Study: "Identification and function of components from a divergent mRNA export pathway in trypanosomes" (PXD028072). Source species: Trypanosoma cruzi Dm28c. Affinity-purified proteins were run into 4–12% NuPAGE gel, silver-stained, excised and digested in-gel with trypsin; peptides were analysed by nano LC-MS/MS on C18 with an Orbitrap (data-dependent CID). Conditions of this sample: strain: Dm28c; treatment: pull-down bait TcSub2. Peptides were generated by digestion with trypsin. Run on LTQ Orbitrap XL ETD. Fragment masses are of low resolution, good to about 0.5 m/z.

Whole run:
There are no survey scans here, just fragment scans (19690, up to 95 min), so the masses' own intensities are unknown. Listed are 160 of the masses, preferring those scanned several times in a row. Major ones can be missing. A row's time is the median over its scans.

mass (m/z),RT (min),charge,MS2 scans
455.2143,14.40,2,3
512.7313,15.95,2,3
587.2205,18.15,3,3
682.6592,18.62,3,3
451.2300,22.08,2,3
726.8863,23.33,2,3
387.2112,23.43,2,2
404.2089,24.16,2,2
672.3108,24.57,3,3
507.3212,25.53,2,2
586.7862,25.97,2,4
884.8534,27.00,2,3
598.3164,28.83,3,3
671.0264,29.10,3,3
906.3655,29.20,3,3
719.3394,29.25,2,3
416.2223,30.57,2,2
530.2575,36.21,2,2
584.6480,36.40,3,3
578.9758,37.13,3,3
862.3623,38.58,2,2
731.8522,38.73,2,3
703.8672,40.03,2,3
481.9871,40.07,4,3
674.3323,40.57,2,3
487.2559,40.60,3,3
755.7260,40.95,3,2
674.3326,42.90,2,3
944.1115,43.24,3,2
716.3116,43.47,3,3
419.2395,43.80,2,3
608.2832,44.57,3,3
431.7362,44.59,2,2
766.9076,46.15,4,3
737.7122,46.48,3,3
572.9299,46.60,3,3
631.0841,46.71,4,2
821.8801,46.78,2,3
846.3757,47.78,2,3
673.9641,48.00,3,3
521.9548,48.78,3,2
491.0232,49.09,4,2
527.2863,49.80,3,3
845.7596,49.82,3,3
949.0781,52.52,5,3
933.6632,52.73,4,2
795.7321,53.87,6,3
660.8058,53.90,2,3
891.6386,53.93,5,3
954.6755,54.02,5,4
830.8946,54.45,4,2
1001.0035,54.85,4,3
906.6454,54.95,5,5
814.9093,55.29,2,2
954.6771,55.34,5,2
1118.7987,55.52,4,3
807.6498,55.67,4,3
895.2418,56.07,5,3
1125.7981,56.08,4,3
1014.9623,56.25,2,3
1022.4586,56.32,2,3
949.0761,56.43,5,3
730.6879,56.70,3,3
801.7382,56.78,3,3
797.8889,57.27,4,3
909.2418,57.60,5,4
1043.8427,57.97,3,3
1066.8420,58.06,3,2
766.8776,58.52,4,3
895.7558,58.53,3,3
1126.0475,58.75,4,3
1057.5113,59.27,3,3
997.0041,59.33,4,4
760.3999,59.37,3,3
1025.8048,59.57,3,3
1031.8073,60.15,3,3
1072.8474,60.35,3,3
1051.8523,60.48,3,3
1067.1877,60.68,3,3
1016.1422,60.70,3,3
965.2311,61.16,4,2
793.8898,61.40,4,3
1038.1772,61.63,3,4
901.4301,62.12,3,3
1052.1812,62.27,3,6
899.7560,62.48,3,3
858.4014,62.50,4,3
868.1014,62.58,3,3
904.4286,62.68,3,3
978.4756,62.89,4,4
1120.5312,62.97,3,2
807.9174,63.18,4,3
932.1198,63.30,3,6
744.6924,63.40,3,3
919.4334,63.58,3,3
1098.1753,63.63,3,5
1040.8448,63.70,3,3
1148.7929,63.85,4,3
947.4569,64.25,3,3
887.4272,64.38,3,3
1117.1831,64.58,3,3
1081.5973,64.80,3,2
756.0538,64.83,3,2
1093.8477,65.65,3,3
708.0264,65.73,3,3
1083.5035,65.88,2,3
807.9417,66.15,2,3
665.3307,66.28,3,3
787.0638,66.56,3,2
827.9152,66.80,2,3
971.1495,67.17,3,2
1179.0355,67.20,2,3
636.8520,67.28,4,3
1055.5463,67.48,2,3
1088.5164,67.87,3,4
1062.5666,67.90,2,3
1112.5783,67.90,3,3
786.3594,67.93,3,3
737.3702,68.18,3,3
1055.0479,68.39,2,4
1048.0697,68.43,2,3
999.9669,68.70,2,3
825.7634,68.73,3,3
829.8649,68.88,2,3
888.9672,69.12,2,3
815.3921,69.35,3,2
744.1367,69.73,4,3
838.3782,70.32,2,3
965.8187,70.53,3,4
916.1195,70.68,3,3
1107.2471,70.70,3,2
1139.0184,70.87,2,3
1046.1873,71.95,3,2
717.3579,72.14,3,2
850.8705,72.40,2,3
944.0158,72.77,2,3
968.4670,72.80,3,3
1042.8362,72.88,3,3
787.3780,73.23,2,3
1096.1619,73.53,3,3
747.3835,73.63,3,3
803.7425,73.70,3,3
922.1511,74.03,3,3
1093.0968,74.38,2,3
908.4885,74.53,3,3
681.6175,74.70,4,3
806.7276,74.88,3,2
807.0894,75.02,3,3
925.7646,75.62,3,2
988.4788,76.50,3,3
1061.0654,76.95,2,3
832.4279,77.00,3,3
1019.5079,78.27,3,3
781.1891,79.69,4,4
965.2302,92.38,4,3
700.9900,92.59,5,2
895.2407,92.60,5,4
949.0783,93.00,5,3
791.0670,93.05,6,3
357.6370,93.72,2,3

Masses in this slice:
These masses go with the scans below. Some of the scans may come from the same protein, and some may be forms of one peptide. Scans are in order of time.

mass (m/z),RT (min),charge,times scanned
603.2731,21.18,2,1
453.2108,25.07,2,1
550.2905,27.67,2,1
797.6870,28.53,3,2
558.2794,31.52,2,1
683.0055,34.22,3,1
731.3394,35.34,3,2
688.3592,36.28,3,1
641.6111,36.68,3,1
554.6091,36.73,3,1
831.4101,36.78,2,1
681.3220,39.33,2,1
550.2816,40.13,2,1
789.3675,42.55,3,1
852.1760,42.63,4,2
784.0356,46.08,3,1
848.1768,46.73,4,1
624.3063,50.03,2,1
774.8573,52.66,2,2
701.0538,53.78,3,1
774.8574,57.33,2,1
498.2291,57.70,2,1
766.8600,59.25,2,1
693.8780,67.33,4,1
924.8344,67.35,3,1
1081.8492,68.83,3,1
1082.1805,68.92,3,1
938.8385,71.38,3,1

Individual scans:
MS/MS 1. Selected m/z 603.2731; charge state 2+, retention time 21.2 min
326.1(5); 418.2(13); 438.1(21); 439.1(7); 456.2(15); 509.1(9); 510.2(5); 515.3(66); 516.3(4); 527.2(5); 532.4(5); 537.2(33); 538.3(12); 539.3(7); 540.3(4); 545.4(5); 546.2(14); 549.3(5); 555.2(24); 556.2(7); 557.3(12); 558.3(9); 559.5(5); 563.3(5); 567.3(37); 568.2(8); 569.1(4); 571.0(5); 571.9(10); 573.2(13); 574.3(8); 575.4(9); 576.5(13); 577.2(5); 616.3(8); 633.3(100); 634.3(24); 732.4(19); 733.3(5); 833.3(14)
Interpretation: ENETVSQENR
Estimated confidence: 99%
Lower-ranked matches: none close
Peak labels: y3+ (418.2), y4+ (546.2), y5+ (633.3), y6+ (732.4), y7+ (833.3), b5+ (573.2), y5-NH3+ (616.3), b4-H2O+ (456.2), b5-H2O+ (555.2), y5+ 13C (634.3), y6+ 13C (733.3)

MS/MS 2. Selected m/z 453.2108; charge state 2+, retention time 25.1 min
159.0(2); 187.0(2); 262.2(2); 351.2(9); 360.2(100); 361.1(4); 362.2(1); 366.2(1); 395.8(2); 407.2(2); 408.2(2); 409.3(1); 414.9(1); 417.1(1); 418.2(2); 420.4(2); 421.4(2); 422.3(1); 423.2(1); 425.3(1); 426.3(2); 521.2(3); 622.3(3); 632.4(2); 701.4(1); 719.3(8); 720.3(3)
Interpretation: DAPTC[Carbamidomethyl]VSR
Estimated confidence: 98%
Lower-ranked matches: none close
Peak labels: y2+ (262.2), y4+ (521.2), y5+ (622.3), y6+ (719.3), y6++ (360.2), y6-H2O++ (351.2), y6+ 13C (720.3)

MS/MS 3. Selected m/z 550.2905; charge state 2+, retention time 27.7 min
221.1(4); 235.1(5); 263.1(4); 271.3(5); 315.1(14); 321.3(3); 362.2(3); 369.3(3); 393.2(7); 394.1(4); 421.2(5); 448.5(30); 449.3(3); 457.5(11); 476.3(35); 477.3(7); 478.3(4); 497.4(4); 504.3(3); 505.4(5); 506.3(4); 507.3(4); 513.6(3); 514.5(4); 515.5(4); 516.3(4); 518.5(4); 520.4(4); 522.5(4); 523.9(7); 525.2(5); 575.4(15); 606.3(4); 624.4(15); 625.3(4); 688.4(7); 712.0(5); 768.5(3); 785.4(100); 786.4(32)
Interpretation: ADQPLVNNTK
Estimated confidence: 99%
Lower-ranked matches: none close
Peak labels: y3+ (362.2), y4+ (476.3), y5+ (575.4), y6+ (688.4), y7+ (785.4), y8++ (457.5), b3+ (315.1), b6+ (624.4), y7-NH3+ (768.5), y8-H2O++ (448.5), b6-H2O+ (606.3), y4+ 13C (477.3), b6+ 13C (625.3), y7+ 13C (786.4)

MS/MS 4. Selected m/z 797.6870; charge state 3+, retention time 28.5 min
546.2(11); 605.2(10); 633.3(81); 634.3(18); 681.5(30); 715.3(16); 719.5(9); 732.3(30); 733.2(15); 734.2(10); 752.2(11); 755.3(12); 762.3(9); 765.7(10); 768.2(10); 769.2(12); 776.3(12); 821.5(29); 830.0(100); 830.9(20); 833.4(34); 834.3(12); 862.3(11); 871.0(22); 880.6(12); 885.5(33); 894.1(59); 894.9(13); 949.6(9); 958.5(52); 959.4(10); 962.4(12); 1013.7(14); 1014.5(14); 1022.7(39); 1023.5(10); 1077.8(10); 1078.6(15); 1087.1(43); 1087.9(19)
Compared with scan 1, this peptide measures about 1185.51 Da heavier. Recurring here: that scan's y4+, y5+, y6+ and y7+.
Interpretation: SMEQEQAPERENETVSQENR
Estimated confidence: 99%
Lower-ranked matches: none close
Peak labels: y4+ (546.2), y5+ (633.3), y6+ (732.3), y7+ (833.4), y8+ (962.4), y11++ (681.5), y14++ (830.0), y15++ (894.1), y16++ (958.5), y17++ (1022.7), y18++ (1087.1), b5+ (605.2), b15-H2O++ (871.0), y5+ 13C (634.3), y7+ 13C (834.3)

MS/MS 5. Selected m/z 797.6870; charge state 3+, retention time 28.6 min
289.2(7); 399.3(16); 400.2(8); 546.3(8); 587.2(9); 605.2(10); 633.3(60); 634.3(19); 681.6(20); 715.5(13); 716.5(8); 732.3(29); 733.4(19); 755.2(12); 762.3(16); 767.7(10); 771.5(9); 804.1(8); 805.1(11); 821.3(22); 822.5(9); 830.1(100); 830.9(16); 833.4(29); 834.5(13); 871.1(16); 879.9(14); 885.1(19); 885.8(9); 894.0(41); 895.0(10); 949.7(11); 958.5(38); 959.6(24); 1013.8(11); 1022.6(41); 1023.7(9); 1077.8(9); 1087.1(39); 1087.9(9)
Same precursor as scan 4 and at about the same time. Recurring here: that scan's y6+, y7+, y11++, y14++, y15++, y16++, y17++ and y18++.
Interpretation: SMEQEQAPERENETVSQENR
Estimated confidence: 99%
Lower-ranked matches: none close
Peak labels: y2+ (289.2), y4+ (546.3), y5+ (633.3), y6+ (732.3), y7+ (833.4), y11++ (681.6), y14++ (830.1), y15++ (894.0), y16++ (958.5), y17++ (1022.6), y18++ (1087.1), b5+ (605.2), b7+ (804.1), b15++ (879.9), y15-H2O++ (885.1), y16-H2O++ (949.7), b5-H2O+ (587.2), b15-H2O++ (871.1), y5+ 13C (634.3), y7+ 13C (834.5)

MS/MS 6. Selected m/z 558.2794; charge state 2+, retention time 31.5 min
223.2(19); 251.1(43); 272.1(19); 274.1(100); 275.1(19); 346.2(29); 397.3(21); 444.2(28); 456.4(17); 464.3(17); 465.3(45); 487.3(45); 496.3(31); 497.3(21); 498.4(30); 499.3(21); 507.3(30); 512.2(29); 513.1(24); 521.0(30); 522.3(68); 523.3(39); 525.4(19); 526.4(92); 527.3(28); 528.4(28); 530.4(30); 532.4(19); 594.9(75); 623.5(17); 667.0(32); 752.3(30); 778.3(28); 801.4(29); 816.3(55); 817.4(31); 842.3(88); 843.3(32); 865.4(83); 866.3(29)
Interpretation: HLLSM[Oxidation]EDVR
Estimated confidence: 90%
Lower-ranked matches: none close
Peak labels: y2+ (274.1), y6+ (752.3), y7+ (865.4), b2+ (251.1), b7+ (842.3), b3-H2O+ (346.2), a2+ (223.2), b7+ 13C (843.3), y7+ 13C (866.3)

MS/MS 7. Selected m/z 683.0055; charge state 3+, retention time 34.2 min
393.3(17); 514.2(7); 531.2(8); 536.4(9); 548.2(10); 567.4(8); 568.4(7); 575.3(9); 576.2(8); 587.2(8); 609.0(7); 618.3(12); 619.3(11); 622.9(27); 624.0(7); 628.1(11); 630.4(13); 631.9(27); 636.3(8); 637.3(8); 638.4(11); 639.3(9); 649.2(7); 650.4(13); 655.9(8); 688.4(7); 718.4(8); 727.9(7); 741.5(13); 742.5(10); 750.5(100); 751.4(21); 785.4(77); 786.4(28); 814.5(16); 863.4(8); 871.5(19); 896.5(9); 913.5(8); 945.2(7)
Against scan 3, the neutral mass is about 947.43 Da heavier. Recurring here: that scan's y5+, y6+ and y7+.
Interpretation: GTFNQPM[Oxidation]RADQPLVNNTK
Estimated confidence: 99%
Lower-ranked matches: none close
Peak labels: y5+ (575.3), y6+ (688.4), y7+ (785.4), y7++ (393.3), y8+ (913.5), y13++ (750.5), y14++ (814.5), y15++ (871.5), y16++ (945.2), y16+++ (630.4), b5+ (548.2), b11++ (631.9), y8-NH3+ (896.5), y13-H2O++ (741.5), b5-NH3+ (531.2), b11-H2O++ (622.9), b13-H2O++ (727.9), y11++ or b6-NH3+ (628.1)

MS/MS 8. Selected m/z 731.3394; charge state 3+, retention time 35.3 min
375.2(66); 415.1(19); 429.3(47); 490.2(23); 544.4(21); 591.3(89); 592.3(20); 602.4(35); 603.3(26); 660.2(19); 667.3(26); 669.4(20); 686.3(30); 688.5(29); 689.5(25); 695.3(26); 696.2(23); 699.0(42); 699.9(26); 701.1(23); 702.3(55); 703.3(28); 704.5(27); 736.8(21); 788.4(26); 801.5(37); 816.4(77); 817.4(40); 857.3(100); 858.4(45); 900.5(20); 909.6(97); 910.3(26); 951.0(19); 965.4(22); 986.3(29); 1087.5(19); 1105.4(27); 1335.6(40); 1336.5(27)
Interpretation: IRENFGVC[Carbamidomethyl]ETEHETDTVR
Estimated confidence: 99%
Lower-ranked matches: none close
Peak labels: y3+ (375.2), y4+ (490.2), y5+ (591.3), y7+ (857.3), y7++ (429.3), y8+ (986.3), y9+ (1087.5), b5+ (660.2), b7+ (816.4), b9+ (1105.4), b11+ (1335.6), b12++ (736.8), b13++ (801.5), b15++ (909.6), y6-H2O+ (702.3), b15-H2O++ (900.5), b16-H2O++ (951.0), a7+ (788.4), y9++ or b9-H2O++ (544.4), y5+ 13C (592.3), y6-H2O+ 13C (703.3), b7+ 13C (817.4), y7+ 13C (858.4), b11+ 13C (1336.5)

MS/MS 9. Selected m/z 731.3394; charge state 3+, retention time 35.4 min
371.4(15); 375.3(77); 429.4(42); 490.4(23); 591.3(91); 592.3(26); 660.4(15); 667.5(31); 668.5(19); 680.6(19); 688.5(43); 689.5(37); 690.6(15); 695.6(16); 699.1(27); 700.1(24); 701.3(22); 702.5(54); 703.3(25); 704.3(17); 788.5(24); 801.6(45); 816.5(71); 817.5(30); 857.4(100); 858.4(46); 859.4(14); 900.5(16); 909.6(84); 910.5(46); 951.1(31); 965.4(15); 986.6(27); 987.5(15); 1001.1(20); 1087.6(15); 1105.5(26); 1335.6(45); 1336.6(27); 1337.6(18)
Same precursor as scan 8 and at about the same time. Recurring here: that scan's b15++, y3+, y4+, y5+, y7+, y7++, y8+ and y9+.
Interpretation: IRENFGVC[Carbamidomethyl]ETEHETDTVR
Estimated confidence: 90%
Lower-ranked matches: none close
Peak labels: y3+ (375.3), y4+ (490.4), y5+ (591.3), y7+ (857.4), y7++ (429.4), y8+ (986.6), y9+ (1087.6), b5+ (660.4), b7+ (816.5), b9+ (1105.5), b11+ (1335.6), b13++ (801.6), b15++ (909.6), b15-H2O++ (900.5), b16-H2O++ (951.1), a3+ (371.4), a7+ (788.5), y5+ 13C (592.3), b7+ 13C (817.5), y7+ 13C (858.4), y8+ 13C (987.5), b11+ 13C (1336.6)

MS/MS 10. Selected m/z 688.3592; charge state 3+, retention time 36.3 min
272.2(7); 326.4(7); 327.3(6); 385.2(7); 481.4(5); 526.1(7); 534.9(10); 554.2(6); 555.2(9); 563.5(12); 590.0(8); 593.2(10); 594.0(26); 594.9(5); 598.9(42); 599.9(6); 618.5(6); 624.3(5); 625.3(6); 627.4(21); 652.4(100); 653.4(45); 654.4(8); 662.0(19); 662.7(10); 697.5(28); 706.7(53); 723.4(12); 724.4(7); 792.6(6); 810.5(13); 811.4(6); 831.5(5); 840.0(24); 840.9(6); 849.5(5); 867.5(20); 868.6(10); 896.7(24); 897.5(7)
Interpretation: EQQERPASAAGAGSAPAVIPR
Estimated confidence: 90%
Lower-ranked matches: none close
Peak labels: y2+ (272.2), y3+ (385.2), y5+ (555.2), y6+ (652.4), y7+ (723.4), y8+ (810.5), y9+ (867.5), b10++ (534.9), b11++ (563.5), b12++ (598.9), b13++ (627.4), b15++ (706.7), b19++ (896.7), y9-H2O+ (849.5), b12-H2O++ (590.0), b14-H2O++ (662.0), y6+ 13C (653.4), y7+ 13C (724.4), y8+ 13C (811.4), y9+ 13C (868.6)

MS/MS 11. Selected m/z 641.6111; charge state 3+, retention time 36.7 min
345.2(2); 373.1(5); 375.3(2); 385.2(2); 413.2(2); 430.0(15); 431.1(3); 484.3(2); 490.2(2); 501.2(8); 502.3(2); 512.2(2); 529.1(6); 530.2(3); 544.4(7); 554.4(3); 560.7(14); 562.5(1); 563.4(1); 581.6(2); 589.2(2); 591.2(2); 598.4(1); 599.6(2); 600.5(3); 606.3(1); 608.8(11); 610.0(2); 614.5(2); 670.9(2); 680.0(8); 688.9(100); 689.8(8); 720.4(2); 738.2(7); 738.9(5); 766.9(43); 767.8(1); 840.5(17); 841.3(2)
Interpretation: ENFGVC[Carbamidomethyl]ETEHETDTVR
Estimated confidence: 99%
Lower-ranked matches: none close
Peak labels: y4+ (490.2), y9++ (544.4), y10++ (608.8), y11++ (688.9), y12++ (738.2), y13++ (766.9), y14++ (840.5), y14+++ (560.7), y11-H2O++ (680.0), b3-H2O+ (373.1), b4-H2O+ (430.0)

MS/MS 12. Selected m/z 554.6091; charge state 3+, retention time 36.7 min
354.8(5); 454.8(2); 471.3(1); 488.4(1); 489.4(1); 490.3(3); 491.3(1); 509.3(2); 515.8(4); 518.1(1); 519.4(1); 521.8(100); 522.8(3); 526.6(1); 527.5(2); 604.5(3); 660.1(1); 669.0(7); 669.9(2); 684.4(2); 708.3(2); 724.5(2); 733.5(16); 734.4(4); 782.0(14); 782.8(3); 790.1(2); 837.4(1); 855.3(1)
Interpretation: VPEEDIAAEYGGQKR
Estimated confidence: 50%
Lower-ranked matches: VPEEDLAAEYGGQKR (50%)
Peak labels (first sequence): y6+ (708.3), y6++ (354.8), y8++ (454.8), y9++ (490.3), y11++ (604.5), y12++ (669.0), y13++ (733.5), y14++ (782.0), y14+++ (521.8), y13-H2O++ (724.5)

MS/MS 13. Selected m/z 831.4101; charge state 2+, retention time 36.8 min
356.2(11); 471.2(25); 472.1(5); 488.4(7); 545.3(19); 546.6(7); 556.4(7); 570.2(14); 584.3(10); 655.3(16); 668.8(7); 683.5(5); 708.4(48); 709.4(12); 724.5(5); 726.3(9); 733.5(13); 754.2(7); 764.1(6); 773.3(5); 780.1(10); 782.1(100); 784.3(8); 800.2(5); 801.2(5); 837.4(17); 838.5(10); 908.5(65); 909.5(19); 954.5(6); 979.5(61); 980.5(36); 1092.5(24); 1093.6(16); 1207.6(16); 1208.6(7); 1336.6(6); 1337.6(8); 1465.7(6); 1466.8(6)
Interpretation: VPEEDIAAEYGGQKR
Estimated confidence: 50%
Lower-ranked matches: VPEEDLAAEYGGQKR (50%)
Peak labels (first sequence): y4+ (488.4), y5+ (545.3), y6+ (708.4), y7+ (837.4), y8+ (908.5), y9+ (979.5), y10+ (1092.5), y11+ (1207.6), y12+ (1336.6), y12++ (668.8), y13+ (1465.7), y13++ (733.5), y14++ (782.1), b5+ (570.2), b6+ (683.5), b7+ (754.2), b9+ (954.5), y4-NH3+ (471.2), y13-H2O++ (724.5), a6+ (655.3), a7+ (726.3), y4-NH3+ 13C (472.1), y6+ 13C (709.4), y7+ 13C (838.5), y8+ 13C (909.5), y9+ 13C (980.5), y10+ 13C (1093.6), y11+ 13C (1208.6), y13+ 13C (1466.8)

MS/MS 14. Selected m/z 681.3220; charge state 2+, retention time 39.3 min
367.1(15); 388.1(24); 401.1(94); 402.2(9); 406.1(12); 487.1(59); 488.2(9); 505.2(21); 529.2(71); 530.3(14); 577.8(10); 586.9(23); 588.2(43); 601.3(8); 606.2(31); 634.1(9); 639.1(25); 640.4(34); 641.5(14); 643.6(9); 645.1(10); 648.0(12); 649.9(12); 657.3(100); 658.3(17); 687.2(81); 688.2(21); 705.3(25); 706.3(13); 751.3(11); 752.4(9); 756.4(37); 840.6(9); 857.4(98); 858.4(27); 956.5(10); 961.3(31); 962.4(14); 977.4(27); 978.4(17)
Interpretation: [Acetyl]-M[Oxidation]ESVTVQQPER
Estimated confidence: 99%
Lower-ranked matches: none close
Peak labels: y3+ (401.1), y4+ (529.2), y5+ (657.3), y6+ (756.4), y7+ (857.4), y8+ (956.5), y10++ (586.9), b3+ (406.1), b4+ (505.2), b5+ (606.2), b6+ (705.3), b8+ (961.3), b3-H2O+ (388.1), b4-H2O+ (487.1), b5-H2O+ (588.2), b6-H2O+ (687.2), y3+ 13C (402.2), b4-H2O+ 13C (488.2), y4+ 13C (530.3), y5+ 13C (658.3), b6-H2O+ 13C (688.2), b6+ 13C (706.3), y7+ 13C (858.4), b8+ 13C (962.4)

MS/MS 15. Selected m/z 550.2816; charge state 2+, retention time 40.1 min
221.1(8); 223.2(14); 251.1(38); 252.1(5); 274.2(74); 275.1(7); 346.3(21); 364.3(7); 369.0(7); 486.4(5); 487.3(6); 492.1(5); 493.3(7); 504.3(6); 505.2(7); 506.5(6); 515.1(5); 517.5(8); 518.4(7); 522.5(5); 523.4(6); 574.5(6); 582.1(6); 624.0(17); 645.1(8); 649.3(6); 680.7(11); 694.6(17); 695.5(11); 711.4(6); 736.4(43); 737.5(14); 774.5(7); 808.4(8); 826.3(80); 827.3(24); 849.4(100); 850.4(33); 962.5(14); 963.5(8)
Compared with scan 6, the neutral mass is about 16.00 Da lighter. The peaks in common include scan 6's b2+ and y2+. Moved by the same mass: that scan's b7+ to 826.3, y6+ to 736.4, y7+ to 849.4.
Interpretation: HLLSMEDVR
Estimated confidence: 99%
Lower-ranked matches: none close
Peak labels: y2+ (274.2), y5+ (649.3), y6+ (736.4), y7+ (849.4), y8+ (962.5), b2+ (251.1), b3+ (364.3), b6+ (711.4), b7+ (826.3), b3-H2O+ (346.3), b7-H2O+ (808.4), a2+ (223.2), y6+ 13C (737.5), b7+ 13C (827.3), y7+ 13C (850.4), y8+ 13C (963.5)

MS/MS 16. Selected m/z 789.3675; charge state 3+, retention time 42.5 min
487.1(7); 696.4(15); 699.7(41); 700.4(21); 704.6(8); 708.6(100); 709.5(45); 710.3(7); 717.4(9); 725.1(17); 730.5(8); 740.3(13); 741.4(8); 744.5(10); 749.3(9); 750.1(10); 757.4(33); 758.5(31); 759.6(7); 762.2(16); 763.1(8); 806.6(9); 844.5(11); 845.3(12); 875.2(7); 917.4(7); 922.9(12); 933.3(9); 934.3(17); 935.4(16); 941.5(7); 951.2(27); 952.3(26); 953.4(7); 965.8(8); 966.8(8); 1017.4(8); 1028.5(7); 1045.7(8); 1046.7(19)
Interpretation: DSNTSNM[Oxidation]GQPSSVSNSPVLTATR
Estimated confidence: 60%
Lower-ranked matches: none close
Peak labels: y7+ (757.4), y8+ (844.5), y14++ (708.6), b9+ (951.2), b14++ (704.6), b15++ (762.2), y7-NH3+ (740.3), y9-NH3+ (941.5), y10-NH3+ (1028.5), b5-H2O+ (487.1), b9-H2O+ (933.3), b9-NH3+ (934.3), y10+ or b21++ (1045.7), y7-NH3+ 13C (741.4)

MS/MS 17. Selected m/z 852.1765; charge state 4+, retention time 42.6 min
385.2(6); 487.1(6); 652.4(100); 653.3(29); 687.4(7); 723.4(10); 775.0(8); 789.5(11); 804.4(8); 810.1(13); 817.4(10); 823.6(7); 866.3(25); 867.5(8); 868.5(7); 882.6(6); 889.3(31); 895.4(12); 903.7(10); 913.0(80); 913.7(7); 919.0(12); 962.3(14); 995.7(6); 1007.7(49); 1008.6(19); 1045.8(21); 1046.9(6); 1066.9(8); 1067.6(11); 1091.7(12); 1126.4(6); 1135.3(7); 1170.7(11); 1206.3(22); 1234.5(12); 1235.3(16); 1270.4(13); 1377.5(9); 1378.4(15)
Relative to scan 10, this peptide measures about 1342.62 Da heavier. The peaks in common include scan 10's y3+, y6+ and y7+. Moved by the same mass, divided by the ion's charge: that scan's b10++ to 1206.3 (b21++ here), b11++ to 1234.5 (b22++ here), b12++ to 1270.4 (b23++ here).
Interpretation: [Acetyl]-M[Oxidation]ESVTVQQPEREQQERPASAAGAGSAPAVIPR
Estimated confidence: 90%
Lower-ranked matches: none close
Peak labels: y3+ (385.2), y6+ (652.4), y7+ (723.4), y11+ (995.7), y17++ (775.0), y19++ (903.7), b16++ (1007.7), b18++ (1091.7), b19++ (1135.3), b20++ (1170.7), b21++ (1206.3), b21+++ (804.4), b22++ (1234.5), b22+++ (823.6), b23++ (1270.4), b24+++ (866.3), b26++ (1377.5), b26+++ (919.0), b30+++ (1045.8), b4-H2O+ (487.1), b6-H2O+ (687.4), b25-H2O+++ (889.3), y6+ 13C (653.3)

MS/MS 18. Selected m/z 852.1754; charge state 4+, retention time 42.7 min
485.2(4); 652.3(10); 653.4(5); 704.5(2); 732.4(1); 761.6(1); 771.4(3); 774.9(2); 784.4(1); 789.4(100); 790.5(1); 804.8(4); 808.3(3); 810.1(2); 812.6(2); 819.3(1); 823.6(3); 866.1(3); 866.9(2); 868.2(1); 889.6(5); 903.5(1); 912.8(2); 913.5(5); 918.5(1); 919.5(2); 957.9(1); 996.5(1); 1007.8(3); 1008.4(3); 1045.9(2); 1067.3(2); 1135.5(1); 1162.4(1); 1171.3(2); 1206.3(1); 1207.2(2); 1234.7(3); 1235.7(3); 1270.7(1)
Interpretation: [Acetyl]-M[Oxidation]ESVTVQQPEREQQERPASAAGAGSAPAVIPR
Estimated confidence: 90%
Lower-ranked matches: none close
Peak labels: y6+ (652.3), b22++ (1234.7), y6+ 13C (653.4)

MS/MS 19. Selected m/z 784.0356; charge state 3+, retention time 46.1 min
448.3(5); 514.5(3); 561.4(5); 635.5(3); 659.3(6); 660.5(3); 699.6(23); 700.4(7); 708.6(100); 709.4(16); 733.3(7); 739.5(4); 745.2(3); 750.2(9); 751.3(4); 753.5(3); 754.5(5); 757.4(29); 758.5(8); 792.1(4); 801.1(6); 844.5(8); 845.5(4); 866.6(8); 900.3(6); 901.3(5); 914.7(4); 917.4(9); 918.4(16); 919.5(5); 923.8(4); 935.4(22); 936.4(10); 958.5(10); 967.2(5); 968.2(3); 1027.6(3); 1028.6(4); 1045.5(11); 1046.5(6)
Interpretation: DSNTSNMGQPSSVSNSPVLTATR
Estimated confidence: 99%
Lower-ranked matches: none close
Peak labels: y4+ (448.3), y5+ (561.4), y7+ (757.4), y8+ (844.5), y9+ (958.5), y10+ (1045.5), y14++ (708.6), y16++ (801.1), y17++ (866.6), b7+ (750.2), b9+ (935.4), y7-H2O+ (739.5), y10-H2O+ (1027.6), y10-NH3+ (1028.6), b7-NH3+ (733.3), b9-NH3+ (918.4), b7+ 13C (751.3), y7+ 13C (758.5), y8+ 13C (845.5), b9-NH3+ 13C (919.5), b9+ 13C (936.4), y10+ 13C (1046.5)

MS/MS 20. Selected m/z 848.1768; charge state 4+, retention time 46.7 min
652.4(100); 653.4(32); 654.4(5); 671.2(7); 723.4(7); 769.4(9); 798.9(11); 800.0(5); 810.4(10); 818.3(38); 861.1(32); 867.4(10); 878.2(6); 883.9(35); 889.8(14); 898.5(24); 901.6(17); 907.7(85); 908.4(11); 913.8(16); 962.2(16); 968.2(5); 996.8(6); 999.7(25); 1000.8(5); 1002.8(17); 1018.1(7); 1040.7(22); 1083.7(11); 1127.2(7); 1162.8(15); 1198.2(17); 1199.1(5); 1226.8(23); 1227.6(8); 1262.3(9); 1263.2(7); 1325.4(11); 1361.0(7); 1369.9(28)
Compared with scan 17, this peptide measures about 16.00 Da lighter. Shared peaks include scan 17's y6+ and y7+. Shifted by that mass, divided by the ion's charge: that scan's b16++ to 999.7, b18++ to 1083.7, b19++ to 1127.2, b20++ to 1162.8, b21++ to 1198.2.
Interpretation: [Acetyl]-MESVTVQQPEREQQERPASAAGAGSAPAVIPR
Estimated confidence: 90%
Lower-ranked matches: none close
Peak labels: y6+ (652.4), y7+ (723.4), y8+ (810.4), y9+ (867.4), b16++ (999.7), b18++ (1083.7), b19++ (1127.2), b20++ (1162.8), b21++ (1198.2), b22++ (1226.8), b22+++ (818.3), b23++ (1262.3), b24+++ (861.1), b25+++ (889.8), b26++ (1369.9), b6-H2O+ (671.2), b25-H2O++ or b25-NH3++ (1325.4), y6+ 13C (653.4)

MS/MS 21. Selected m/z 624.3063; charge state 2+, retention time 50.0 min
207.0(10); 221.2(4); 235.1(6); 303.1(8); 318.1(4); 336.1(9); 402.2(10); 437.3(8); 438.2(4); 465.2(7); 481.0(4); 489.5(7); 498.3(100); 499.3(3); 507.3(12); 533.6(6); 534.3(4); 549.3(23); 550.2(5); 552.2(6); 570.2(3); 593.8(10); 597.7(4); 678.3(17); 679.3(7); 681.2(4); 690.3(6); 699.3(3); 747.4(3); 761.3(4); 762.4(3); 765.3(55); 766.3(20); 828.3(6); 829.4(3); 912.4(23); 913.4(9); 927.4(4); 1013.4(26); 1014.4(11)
Interpretation: YATFSEFVQR
Estimated confidence: 99%
Lower-ranked matches: none close
Peak labels: y2+ (303.1), y3+ (402.2), y4+ (549.3), y5+ (678.3), y6+ (765.3), y7+ (912.4), y8+ (1013.4), y8++ (507.3), b2+ (235.1), b3+ (336.1), b5+ (570.2), b6+ (699.3), y6-H2O+ (747.4), y8-H2O++ (498.3), b3-H2O+ (318.1), b4-H2O+ (465.2), b5-H2O+ (552.2), b6-H2O+ (681.2), b7-H2O+ (828.3), b8-H2O+ (927.4), a2+ (207.0), y4+ 13C (550.2), y5+ 13C (679.3), y6+ 13C (766.3), b7-H2O+ 13C (829.4), y7+ 13C (913.4), y8+ 13C (1014.4)

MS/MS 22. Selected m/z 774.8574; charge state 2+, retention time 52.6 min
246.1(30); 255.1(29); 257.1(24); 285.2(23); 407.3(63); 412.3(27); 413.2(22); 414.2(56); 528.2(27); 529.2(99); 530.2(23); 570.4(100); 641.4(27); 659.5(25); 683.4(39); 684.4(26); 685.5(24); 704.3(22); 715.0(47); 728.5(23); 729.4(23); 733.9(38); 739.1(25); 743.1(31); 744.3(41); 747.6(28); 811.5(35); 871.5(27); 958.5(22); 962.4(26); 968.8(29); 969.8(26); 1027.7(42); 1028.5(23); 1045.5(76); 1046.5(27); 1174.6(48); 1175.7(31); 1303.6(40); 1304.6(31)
Interpretation: MNEESM[Oxidation]QLYFLK
Estimated confidence: 99%
Lower-ranked matches: none close
Peak labels: y3+ (407.3), y4+ (570.4), y5+ (683.4), y6+ (811.5), y7+ (958.5), y8+ (1045.5), y9+ (1174.6), y10+ (1303.6), b2+ (246.1), b8-NH3+ (962.4), y8+ 13C (1046.5), y9+ 13C (1175.7), y10+ 13C (1304.6)

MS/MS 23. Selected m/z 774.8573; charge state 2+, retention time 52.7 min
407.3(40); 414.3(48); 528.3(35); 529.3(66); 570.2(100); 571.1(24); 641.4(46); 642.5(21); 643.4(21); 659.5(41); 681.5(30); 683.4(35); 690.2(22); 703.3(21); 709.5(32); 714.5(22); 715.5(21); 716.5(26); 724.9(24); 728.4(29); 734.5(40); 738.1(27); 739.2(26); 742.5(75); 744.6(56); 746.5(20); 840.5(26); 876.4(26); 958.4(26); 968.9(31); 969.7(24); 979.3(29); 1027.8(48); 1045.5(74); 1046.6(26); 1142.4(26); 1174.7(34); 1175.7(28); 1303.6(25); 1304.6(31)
The same precursor as scan 22 and at about the same time. Recurring here: that scan's y3+, y4+, y5+, y7+, y8+, y9+ and y10+.
Interpretation: MNEESM[Oxidation]QLYFLK
Estimated confidence: 99%
Lower-ranked matches: none close
Peak labels: y3+ (407.3), y4+ (570.2), y5+ (683.4), y7+ (958.4), y8+ (1045.5), y9+ (1174.7), y10+ (1303.6), y11++ (709.5), b6+ (738.1), b8+ (979.3), b9+ (1142.4), y10-H2O++ (643.4), y4+ 13C (571.1), y8+ 13C (1046.6), y9+ 13C (1175.7)

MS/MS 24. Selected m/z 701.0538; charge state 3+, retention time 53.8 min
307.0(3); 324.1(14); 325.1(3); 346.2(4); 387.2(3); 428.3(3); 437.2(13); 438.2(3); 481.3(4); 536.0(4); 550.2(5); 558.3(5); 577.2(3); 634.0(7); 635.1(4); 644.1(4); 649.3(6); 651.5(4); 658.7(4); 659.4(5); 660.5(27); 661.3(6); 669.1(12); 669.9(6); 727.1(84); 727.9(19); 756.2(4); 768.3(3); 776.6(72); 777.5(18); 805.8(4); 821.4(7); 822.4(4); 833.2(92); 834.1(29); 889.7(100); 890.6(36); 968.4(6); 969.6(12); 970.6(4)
Interpretation: YC[Carbamidomethyl]IIVGELQNPSRPITLK
Estimated confidence: 90%
Lower-ranked matches: none close
Peak labels: y10++ (577.2), y11++ (634.0), y13++ (727.1), y14++ (776.6), y15++ (833.2), y16++ (889.7), y17++ (969.6), b2+ (324.1), b3+ (437.2), b4+ (550.2), b5+ (649.3), b3+ 13C (438.2)

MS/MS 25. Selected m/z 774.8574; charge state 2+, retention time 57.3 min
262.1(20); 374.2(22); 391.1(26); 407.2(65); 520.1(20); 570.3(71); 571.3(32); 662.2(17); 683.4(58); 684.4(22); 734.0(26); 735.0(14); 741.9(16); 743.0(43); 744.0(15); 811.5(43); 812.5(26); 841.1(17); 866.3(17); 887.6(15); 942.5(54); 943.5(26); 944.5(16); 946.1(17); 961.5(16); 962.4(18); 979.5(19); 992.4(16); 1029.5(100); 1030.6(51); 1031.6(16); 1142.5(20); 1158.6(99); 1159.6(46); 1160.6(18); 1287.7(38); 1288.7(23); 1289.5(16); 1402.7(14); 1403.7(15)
Same precursor as scan 22, but 5 min later. A modification may sit on another residue here, which would move the fragments between the two sites. The peaks in common include that scan's y3+, y4+, y5+ and y6+.
Interpretation: M[Oxidation]NEESMQLYFLK
Estimated confidence: 99%
Lower-ranked matches: none close
Peak labels: y3+ (407.2), y4+ (570.3), y5+ (683.4), y6+ (811.5), y7+ (942.5), y8+ (1029.5), y9+ (1158.6), y10+ (1287.7), b2+ (262.1), b3+ (391.1), b4+ (520.1), b7+ (866.3), b8+ (979.5), b9+ (1142.5), b10+ (1289.5), b11+ (1402.7), b3-NH3+ (374.2), b8-H2O+ (961.5), b8-NH3+ (962.4), y4+ 13C (571.3), y5+ 13C (684.4), y6+ 13C (812.5), y7+ 13C (943.5), y8+ 13C (1030.6), y9+ 13C (1159.6), y10+ 13C (1288.7), b11+ 13C (1403.7)

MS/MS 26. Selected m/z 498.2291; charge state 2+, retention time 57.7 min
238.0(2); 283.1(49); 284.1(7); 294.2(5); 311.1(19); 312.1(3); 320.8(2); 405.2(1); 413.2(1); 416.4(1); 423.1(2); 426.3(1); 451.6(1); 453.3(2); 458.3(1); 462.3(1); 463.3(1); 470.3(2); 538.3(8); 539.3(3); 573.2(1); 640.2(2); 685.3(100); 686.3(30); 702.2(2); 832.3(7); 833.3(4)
Interpretation: YFFDEFK
Estimated confidence: 99%
Lower-ranked matches: none close
Peak labels: y2+ (294.2), y4+ (538.3), y5+ (685.3), b2+ (311.1), b4+ (573.2), b5+ (702.2), a2+ (283.1), y4+ 13C (539.3), y5+ 13C (686.3)

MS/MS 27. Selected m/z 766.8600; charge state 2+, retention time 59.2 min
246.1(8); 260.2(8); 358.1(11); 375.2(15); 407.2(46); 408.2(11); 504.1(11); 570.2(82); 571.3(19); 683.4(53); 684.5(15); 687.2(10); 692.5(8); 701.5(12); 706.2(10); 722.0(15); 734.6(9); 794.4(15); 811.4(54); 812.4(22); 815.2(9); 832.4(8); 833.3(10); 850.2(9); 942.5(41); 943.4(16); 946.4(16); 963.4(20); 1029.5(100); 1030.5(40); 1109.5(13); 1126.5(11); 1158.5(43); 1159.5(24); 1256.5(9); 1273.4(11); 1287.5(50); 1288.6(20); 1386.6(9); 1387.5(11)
Against scan 23, this peptide measures about 15.99 Da lighter. Shared peaks include scan 23's y3+, y4+ and y5+. Moved by the same mass: that scan's b8+ to 963.4, b9+ to 1126.5, y7+ to 942.5, y8+ to 1029.5, y9+ to 1158.5.
Interpretation: MNEESMQLYFLK
Estimated confidence: 99%
Lower-ranked matches: none close
Peak labels: y2+ (260.2), y3+ (407.2), y4+ (570.2), y5+ (683.4), y6+ (811.4), y7+ (942.5), y8+ (1029.5), y9+ (1158.5), y10+ (1287.5), y11++ (701.5), b2+ (246.1), b3+ (375.2), b4+ (504.1), b7+ (850.2), b8+ (963.4), b9+ (1126.5), b10+ (1273.4), b11+ (1386.6), y6-NH3+ (794.4), y11-H2O++ (692.5), b3-NH3+ (358.1), b7-NH3+ (833.3), b8-NH3+ (946.4), b9-NH3+ (1109.5), b10-NH3+ (1256.5), y3+ 13C (408.2), y4+ 13C (571.3), y5+ 13C (684.5), y6+ 13C (812.4), y7+ 13C (943.4), y8+ 13C (1030.5), y9+ 13C (1159.5), y10+ 13C (1288.6)

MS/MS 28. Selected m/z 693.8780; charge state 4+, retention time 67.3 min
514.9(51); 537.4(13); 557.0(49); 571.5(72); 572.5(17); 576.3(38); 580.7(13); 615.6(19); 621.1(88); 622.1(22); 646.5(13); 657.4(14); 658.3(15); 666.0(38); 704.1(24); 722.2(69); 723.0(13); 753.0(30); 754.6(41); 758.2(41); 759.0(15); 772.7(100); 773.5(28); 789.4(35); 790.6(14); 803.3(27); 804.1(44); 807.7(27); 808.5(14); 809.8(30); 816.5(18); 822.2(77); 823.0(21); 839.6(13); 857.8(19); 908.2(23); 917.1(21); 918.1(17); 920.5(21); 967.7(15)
Interpretation: ASAVSDGASVLTAVTTTVLPAVSHPPAPR
Estimated confidence: 90%
Lower-ranked matches: none close
Peak labels: y5+ (537.4), y10++ (514.9), y11++ (571.5), y14++ (722.2), y15++ (772.7), y16++ (822.2), y17++ (857.8), y18++ (908.2), b14++ (615.6), b15++ (666.0), b18++ (816.5), b17-H2O++ (758.2)

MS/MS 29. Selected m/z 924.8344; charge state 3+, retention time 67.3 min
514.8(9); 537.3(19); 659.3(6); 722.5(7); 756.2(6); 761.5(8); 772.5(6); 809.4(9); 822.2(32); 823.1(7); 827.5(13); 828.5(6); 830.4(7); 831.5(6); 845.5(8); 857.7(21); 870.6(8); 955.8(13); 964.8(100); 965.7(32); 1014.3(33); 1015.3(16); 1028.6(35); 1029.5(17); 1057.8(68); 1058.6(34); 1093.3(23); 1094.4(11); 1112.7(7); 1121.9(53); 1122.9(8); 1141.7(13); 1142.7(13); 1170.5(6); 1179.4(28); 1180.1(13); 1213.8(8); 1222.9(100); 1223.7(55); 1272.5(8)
The same neutral mass as scan 28, in a different charge state and at about the same time. The peaks in common include that scan's y5+, y10++, y15++, y16++ and y17++.
Interpretation: ASAVSDGASVLTAVTTTVLPAVSHPPAPR
Estimated confidence: 99%
Lower-ranked matches: none close
Peak labels: y5+ (537.3), y7+ (761.5), y10+ (1028.6), y10++ (514.8), y11+ (1141.7), y15++ (772.5), y16++ (822.2), y17++ (857.7), y19++ (964.8), y20++ (1014.3), y21++ (1057.8), y22++ (1093.3), y23++ (1121.9), y24++ (1179.4), y25++ (1222.9), y26++ (1272.5), b8+ (659.3), b10+ (845.5), y19-H2O++ (955.8), y25-H2O++ (1213.8), b10-H2O+ (827.5), b10-H2O+ 13C (828.5), y10+ 13C (1029.5)

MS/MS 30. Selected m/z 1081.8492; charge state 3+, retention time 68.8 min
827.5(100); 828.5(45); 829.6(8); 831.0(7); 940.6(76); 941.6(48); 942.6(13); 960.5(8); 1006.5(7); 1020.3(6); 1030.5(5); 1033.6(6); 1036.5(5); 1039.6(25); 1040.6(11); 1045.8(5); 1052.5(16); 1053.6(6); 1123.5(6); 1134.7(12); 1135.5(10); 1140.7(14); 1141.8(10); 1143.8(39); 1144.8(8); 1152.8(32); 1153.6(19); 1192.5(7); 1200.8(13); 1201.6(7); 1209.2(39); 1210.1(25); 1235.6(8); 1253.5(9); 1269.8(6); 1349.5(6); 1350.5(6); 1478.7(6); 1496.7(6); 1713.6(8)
Interpretation: EGDTFQRGEDVDFYADEETVLPLTVELR
Estimated confidence: 90%
Lower-ranked matches: none close
Peak labels: y7+ (827.5), y8+ (940.6), y9+ (1039.6), y10+ (1140.7), y11+ (1269.8), b9+ (1020.3), b12+ (1349.5), b13+ (1496.7), b18++ (1052.5), b20++ (1152.8), b21++ (1209.2), y7+ 13C (828.5), y8+ 13C (941.6), y9+ 13C (1040.6), y10+ 13C (1141.8), b12+ 13C (1350.5)

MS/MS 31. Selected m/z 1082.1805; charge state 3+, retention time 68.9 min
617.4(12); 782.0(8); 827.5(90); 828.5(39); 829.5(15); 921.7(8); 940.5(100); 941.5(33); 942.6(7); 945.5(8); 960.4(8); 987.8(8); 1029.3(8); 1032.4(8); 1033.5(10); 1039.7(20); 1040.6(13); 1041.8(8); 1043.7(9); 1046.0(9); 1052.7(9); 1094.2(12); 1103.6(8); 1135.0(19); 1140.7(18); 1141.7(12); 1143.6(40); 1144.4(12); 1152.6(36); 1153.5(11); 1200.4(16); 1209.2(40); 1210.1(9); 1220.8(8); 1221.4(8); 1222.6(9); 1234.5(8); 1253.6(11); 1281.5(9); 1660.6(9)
Interpretation: EGDTFQRGEDVDFYADEETVLPLTVELR isolated at M+1
Estimated confidence: 90%
Lower-ranked matches: none close
Peak labels: y5+ (617.4), y7+ (827.5), y8+ (940.5), y9+ (1039.7), y10+ (1140.7), b11+ (1234.5), b17++ (987.8), b18++ (1052.7), b20++ (1152.6), b21++ (1209.2), y18-H2O++ (1046.0), b18-H2O++ (1043.7), b19-H2O++ (1094.2), b20-H2O++ (1143.6), y7+ 13C (828.5), y8+ 13C (941.5), y9+ 13C (1040.6), y10+ 13C (1141.7)

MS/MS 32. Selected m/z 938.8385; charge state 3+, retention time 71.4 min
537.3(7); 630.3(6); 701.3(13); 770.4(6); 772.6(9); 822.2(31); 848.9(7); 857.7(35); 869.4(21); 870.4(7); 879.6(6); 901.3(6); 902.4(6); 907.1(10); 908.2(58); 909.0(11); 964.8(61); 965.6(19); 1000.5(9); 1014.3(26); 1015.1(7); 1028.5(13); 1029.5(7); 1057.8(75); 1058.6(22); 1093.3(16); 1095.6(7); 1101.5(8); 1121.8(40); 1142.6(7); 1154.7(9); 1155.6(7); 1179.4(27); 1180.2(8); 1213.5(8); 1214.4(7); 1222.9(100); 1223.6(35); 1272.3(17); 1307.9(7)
Compared with scan 28, the neutral mass is about 42.01 Da heavier. Recurring here: scan 28's y5+, y15++, y16++, y17++ and y18++.
Interpretation: [Acetyl]-ASAVSDGASVLTAVTTTVLPAVSHPPAPR
Estimated confidence: 85%
Lower-ranked matches: none close
Peak labels: y5+ (537.3), y10+ (1028.5), y15++ (772.6), y16++ (822.2), y17++ (857.7), y18++ (908.2), y19++ (964.8), y20++ (1014.3), y21++ (1057.8), y22++ (1093.3), y23++ (1121.8), y25++ (1222.9), y27++ (1307.9), y28+++ (901.3), b7+ (630.3), b8+ (701.3), b11+ (1000.5), b12+ (1101.5), b9-H2O+ (770.4), b10-H2O+ (869.4), b13-H2O+ (1154.7), y24++ or b25-H2O++ (1179.4), y26++ or b27++ (1272.3), b10-H2O+ 13C (870.4), y10+ 13C (1029.5), b13-H2O+ 13C (1155.6)

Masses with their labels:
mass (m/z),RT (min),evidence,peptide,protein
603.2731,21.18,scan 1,ENETVSQENR,Uncharacterized protein (V5BUH4)
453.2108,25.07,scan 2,DAPTC[Carbamidomethyl]VSR,Uncharacterized protein (V5BUH4)
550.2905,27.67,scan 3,ADQPLVNNTK,Uncharacterized protein (V5BUH4)
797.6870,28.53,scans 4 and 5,SMEQEQAPERENETVSQENR,Uncharacterized protein (V5BUH4)
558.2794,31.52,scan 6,HLLSM[Oxidation]EDVR,Uncharacterized protein (V5BUH4)
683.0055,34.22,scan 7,GTFNQPM[Oxidation]RADQPLVNNTK,Uncharacterized protein (V5BUH4)
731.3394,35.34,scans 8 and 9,IRENFGVC[Carbamidomethyl]ETEHETDTVR,Uncharacterized protein (V5BUH4)
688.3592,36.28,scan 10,EQQERPASAAGAGSAPAVIPR,Uncharacterized protein (V5BUH4)
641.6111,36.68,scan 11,ENFGVC[Carbamidomethyl]ETEHETDTVR,Uncharacterized protein (V5BUH4)
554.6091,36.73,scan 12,VPEEDIAAEYGGQKR (I or L uncertain),Uncharacterized protein (V5BUH4)
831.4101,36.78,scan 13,VPEEDIAAEYGGQKR (I or L uncertain),Uncharacterized protein (V5BUH4)
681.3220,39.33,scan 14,[Acetyl]-M[Oxidation]ESVTVQQPER,Uncharacterized protein (V5BUH4)
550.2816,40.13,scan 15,HLLSMEDVR,Uncharacterized protein (V5BUH4)
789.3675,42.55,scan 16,DSNTSNM[Oxidation]GQPSSVSNSPVLTATR (uncertain),"Uncharacterized protein (V5BUH4), if the peptide is right"
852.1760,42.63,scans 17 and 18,[Acetyl]-M[Oxidation]ESVTVQQPEREQQERPASAAGAGSAPAVIPR,Uncharacterized protein (V5BUH4)
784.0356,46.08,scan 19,DSNTSNMGQPSSVSNSPVLTATR,Uncharacterized protein (V5BUH4)
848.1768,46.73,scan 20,[Acetyl]-MESVTVQQPEREQQERPASAAGAGSAPAVIPR,Uncharacterized protein (V5BUH4)
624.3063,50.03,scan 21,YATFSEFVQR,Uncharacterized protein (V5BUH4)
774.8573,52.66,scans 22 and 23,MNEESM[Oxidation]QLYFLK,Uncharacterized protein (V5BUH4)
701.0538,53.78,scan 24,YC[Carbamidomethyl]IIVGELQNPSRPITLK,Uncharacterized protein (V5BUH4)
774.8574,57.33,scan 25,M[Oxidation]NEESMQLYFLK,Uncharacterized protein (V5BUH4)
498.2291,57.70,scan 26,YFFDEFK,Uncharacterized protein (V5BUH4)
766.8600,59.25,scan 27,MNEESMQLYFLK,Uncharacterized protein (V5BUH4)
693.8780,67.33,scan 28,ASAVSDGASVLTAVTTTVLPAVSHPPAPR,Uncharacterized protein (V5BUH4)
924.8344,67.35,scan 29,ASAVSDGASVLTAVTTTVLPAVSHPPAPR,Uncharacterized protein (V5BUH4)
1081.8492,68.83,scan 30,EGDTFQRGEDVDFYADEETVLPLTVELR,Uncharacterized protein (V5BUH4)
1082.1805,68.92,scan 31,EGDTFQRGEDVDFYADEETVLPLTVELR isolated at M+1,Uncharacterized protein (V5BUH4)
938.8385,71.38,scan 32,[Acetyl]-ASAVSDGASVLTAVTTTVLPAVSHPPAPR,Uncharacterized protein (V5BUH4)

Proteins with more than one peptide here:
- Scans 1, 2, 3, 4, 5, 6, 7, 8, 9, 10, 11, 12, 13, 14, 15, 17, 18, 19, 20, 21, 22, 23, 24, 25, 26, 27, 28, 29, 30, 31 and 32: 19 peptides of Uncharacterized protein (TCDM_01305, V5BUH4). These scans cover residues 1-32, 37-98, 104-121, 133-150, 256-275, 279-329, 336-351 and 380-409 of its 724 residues. Scan 16 may belong here too.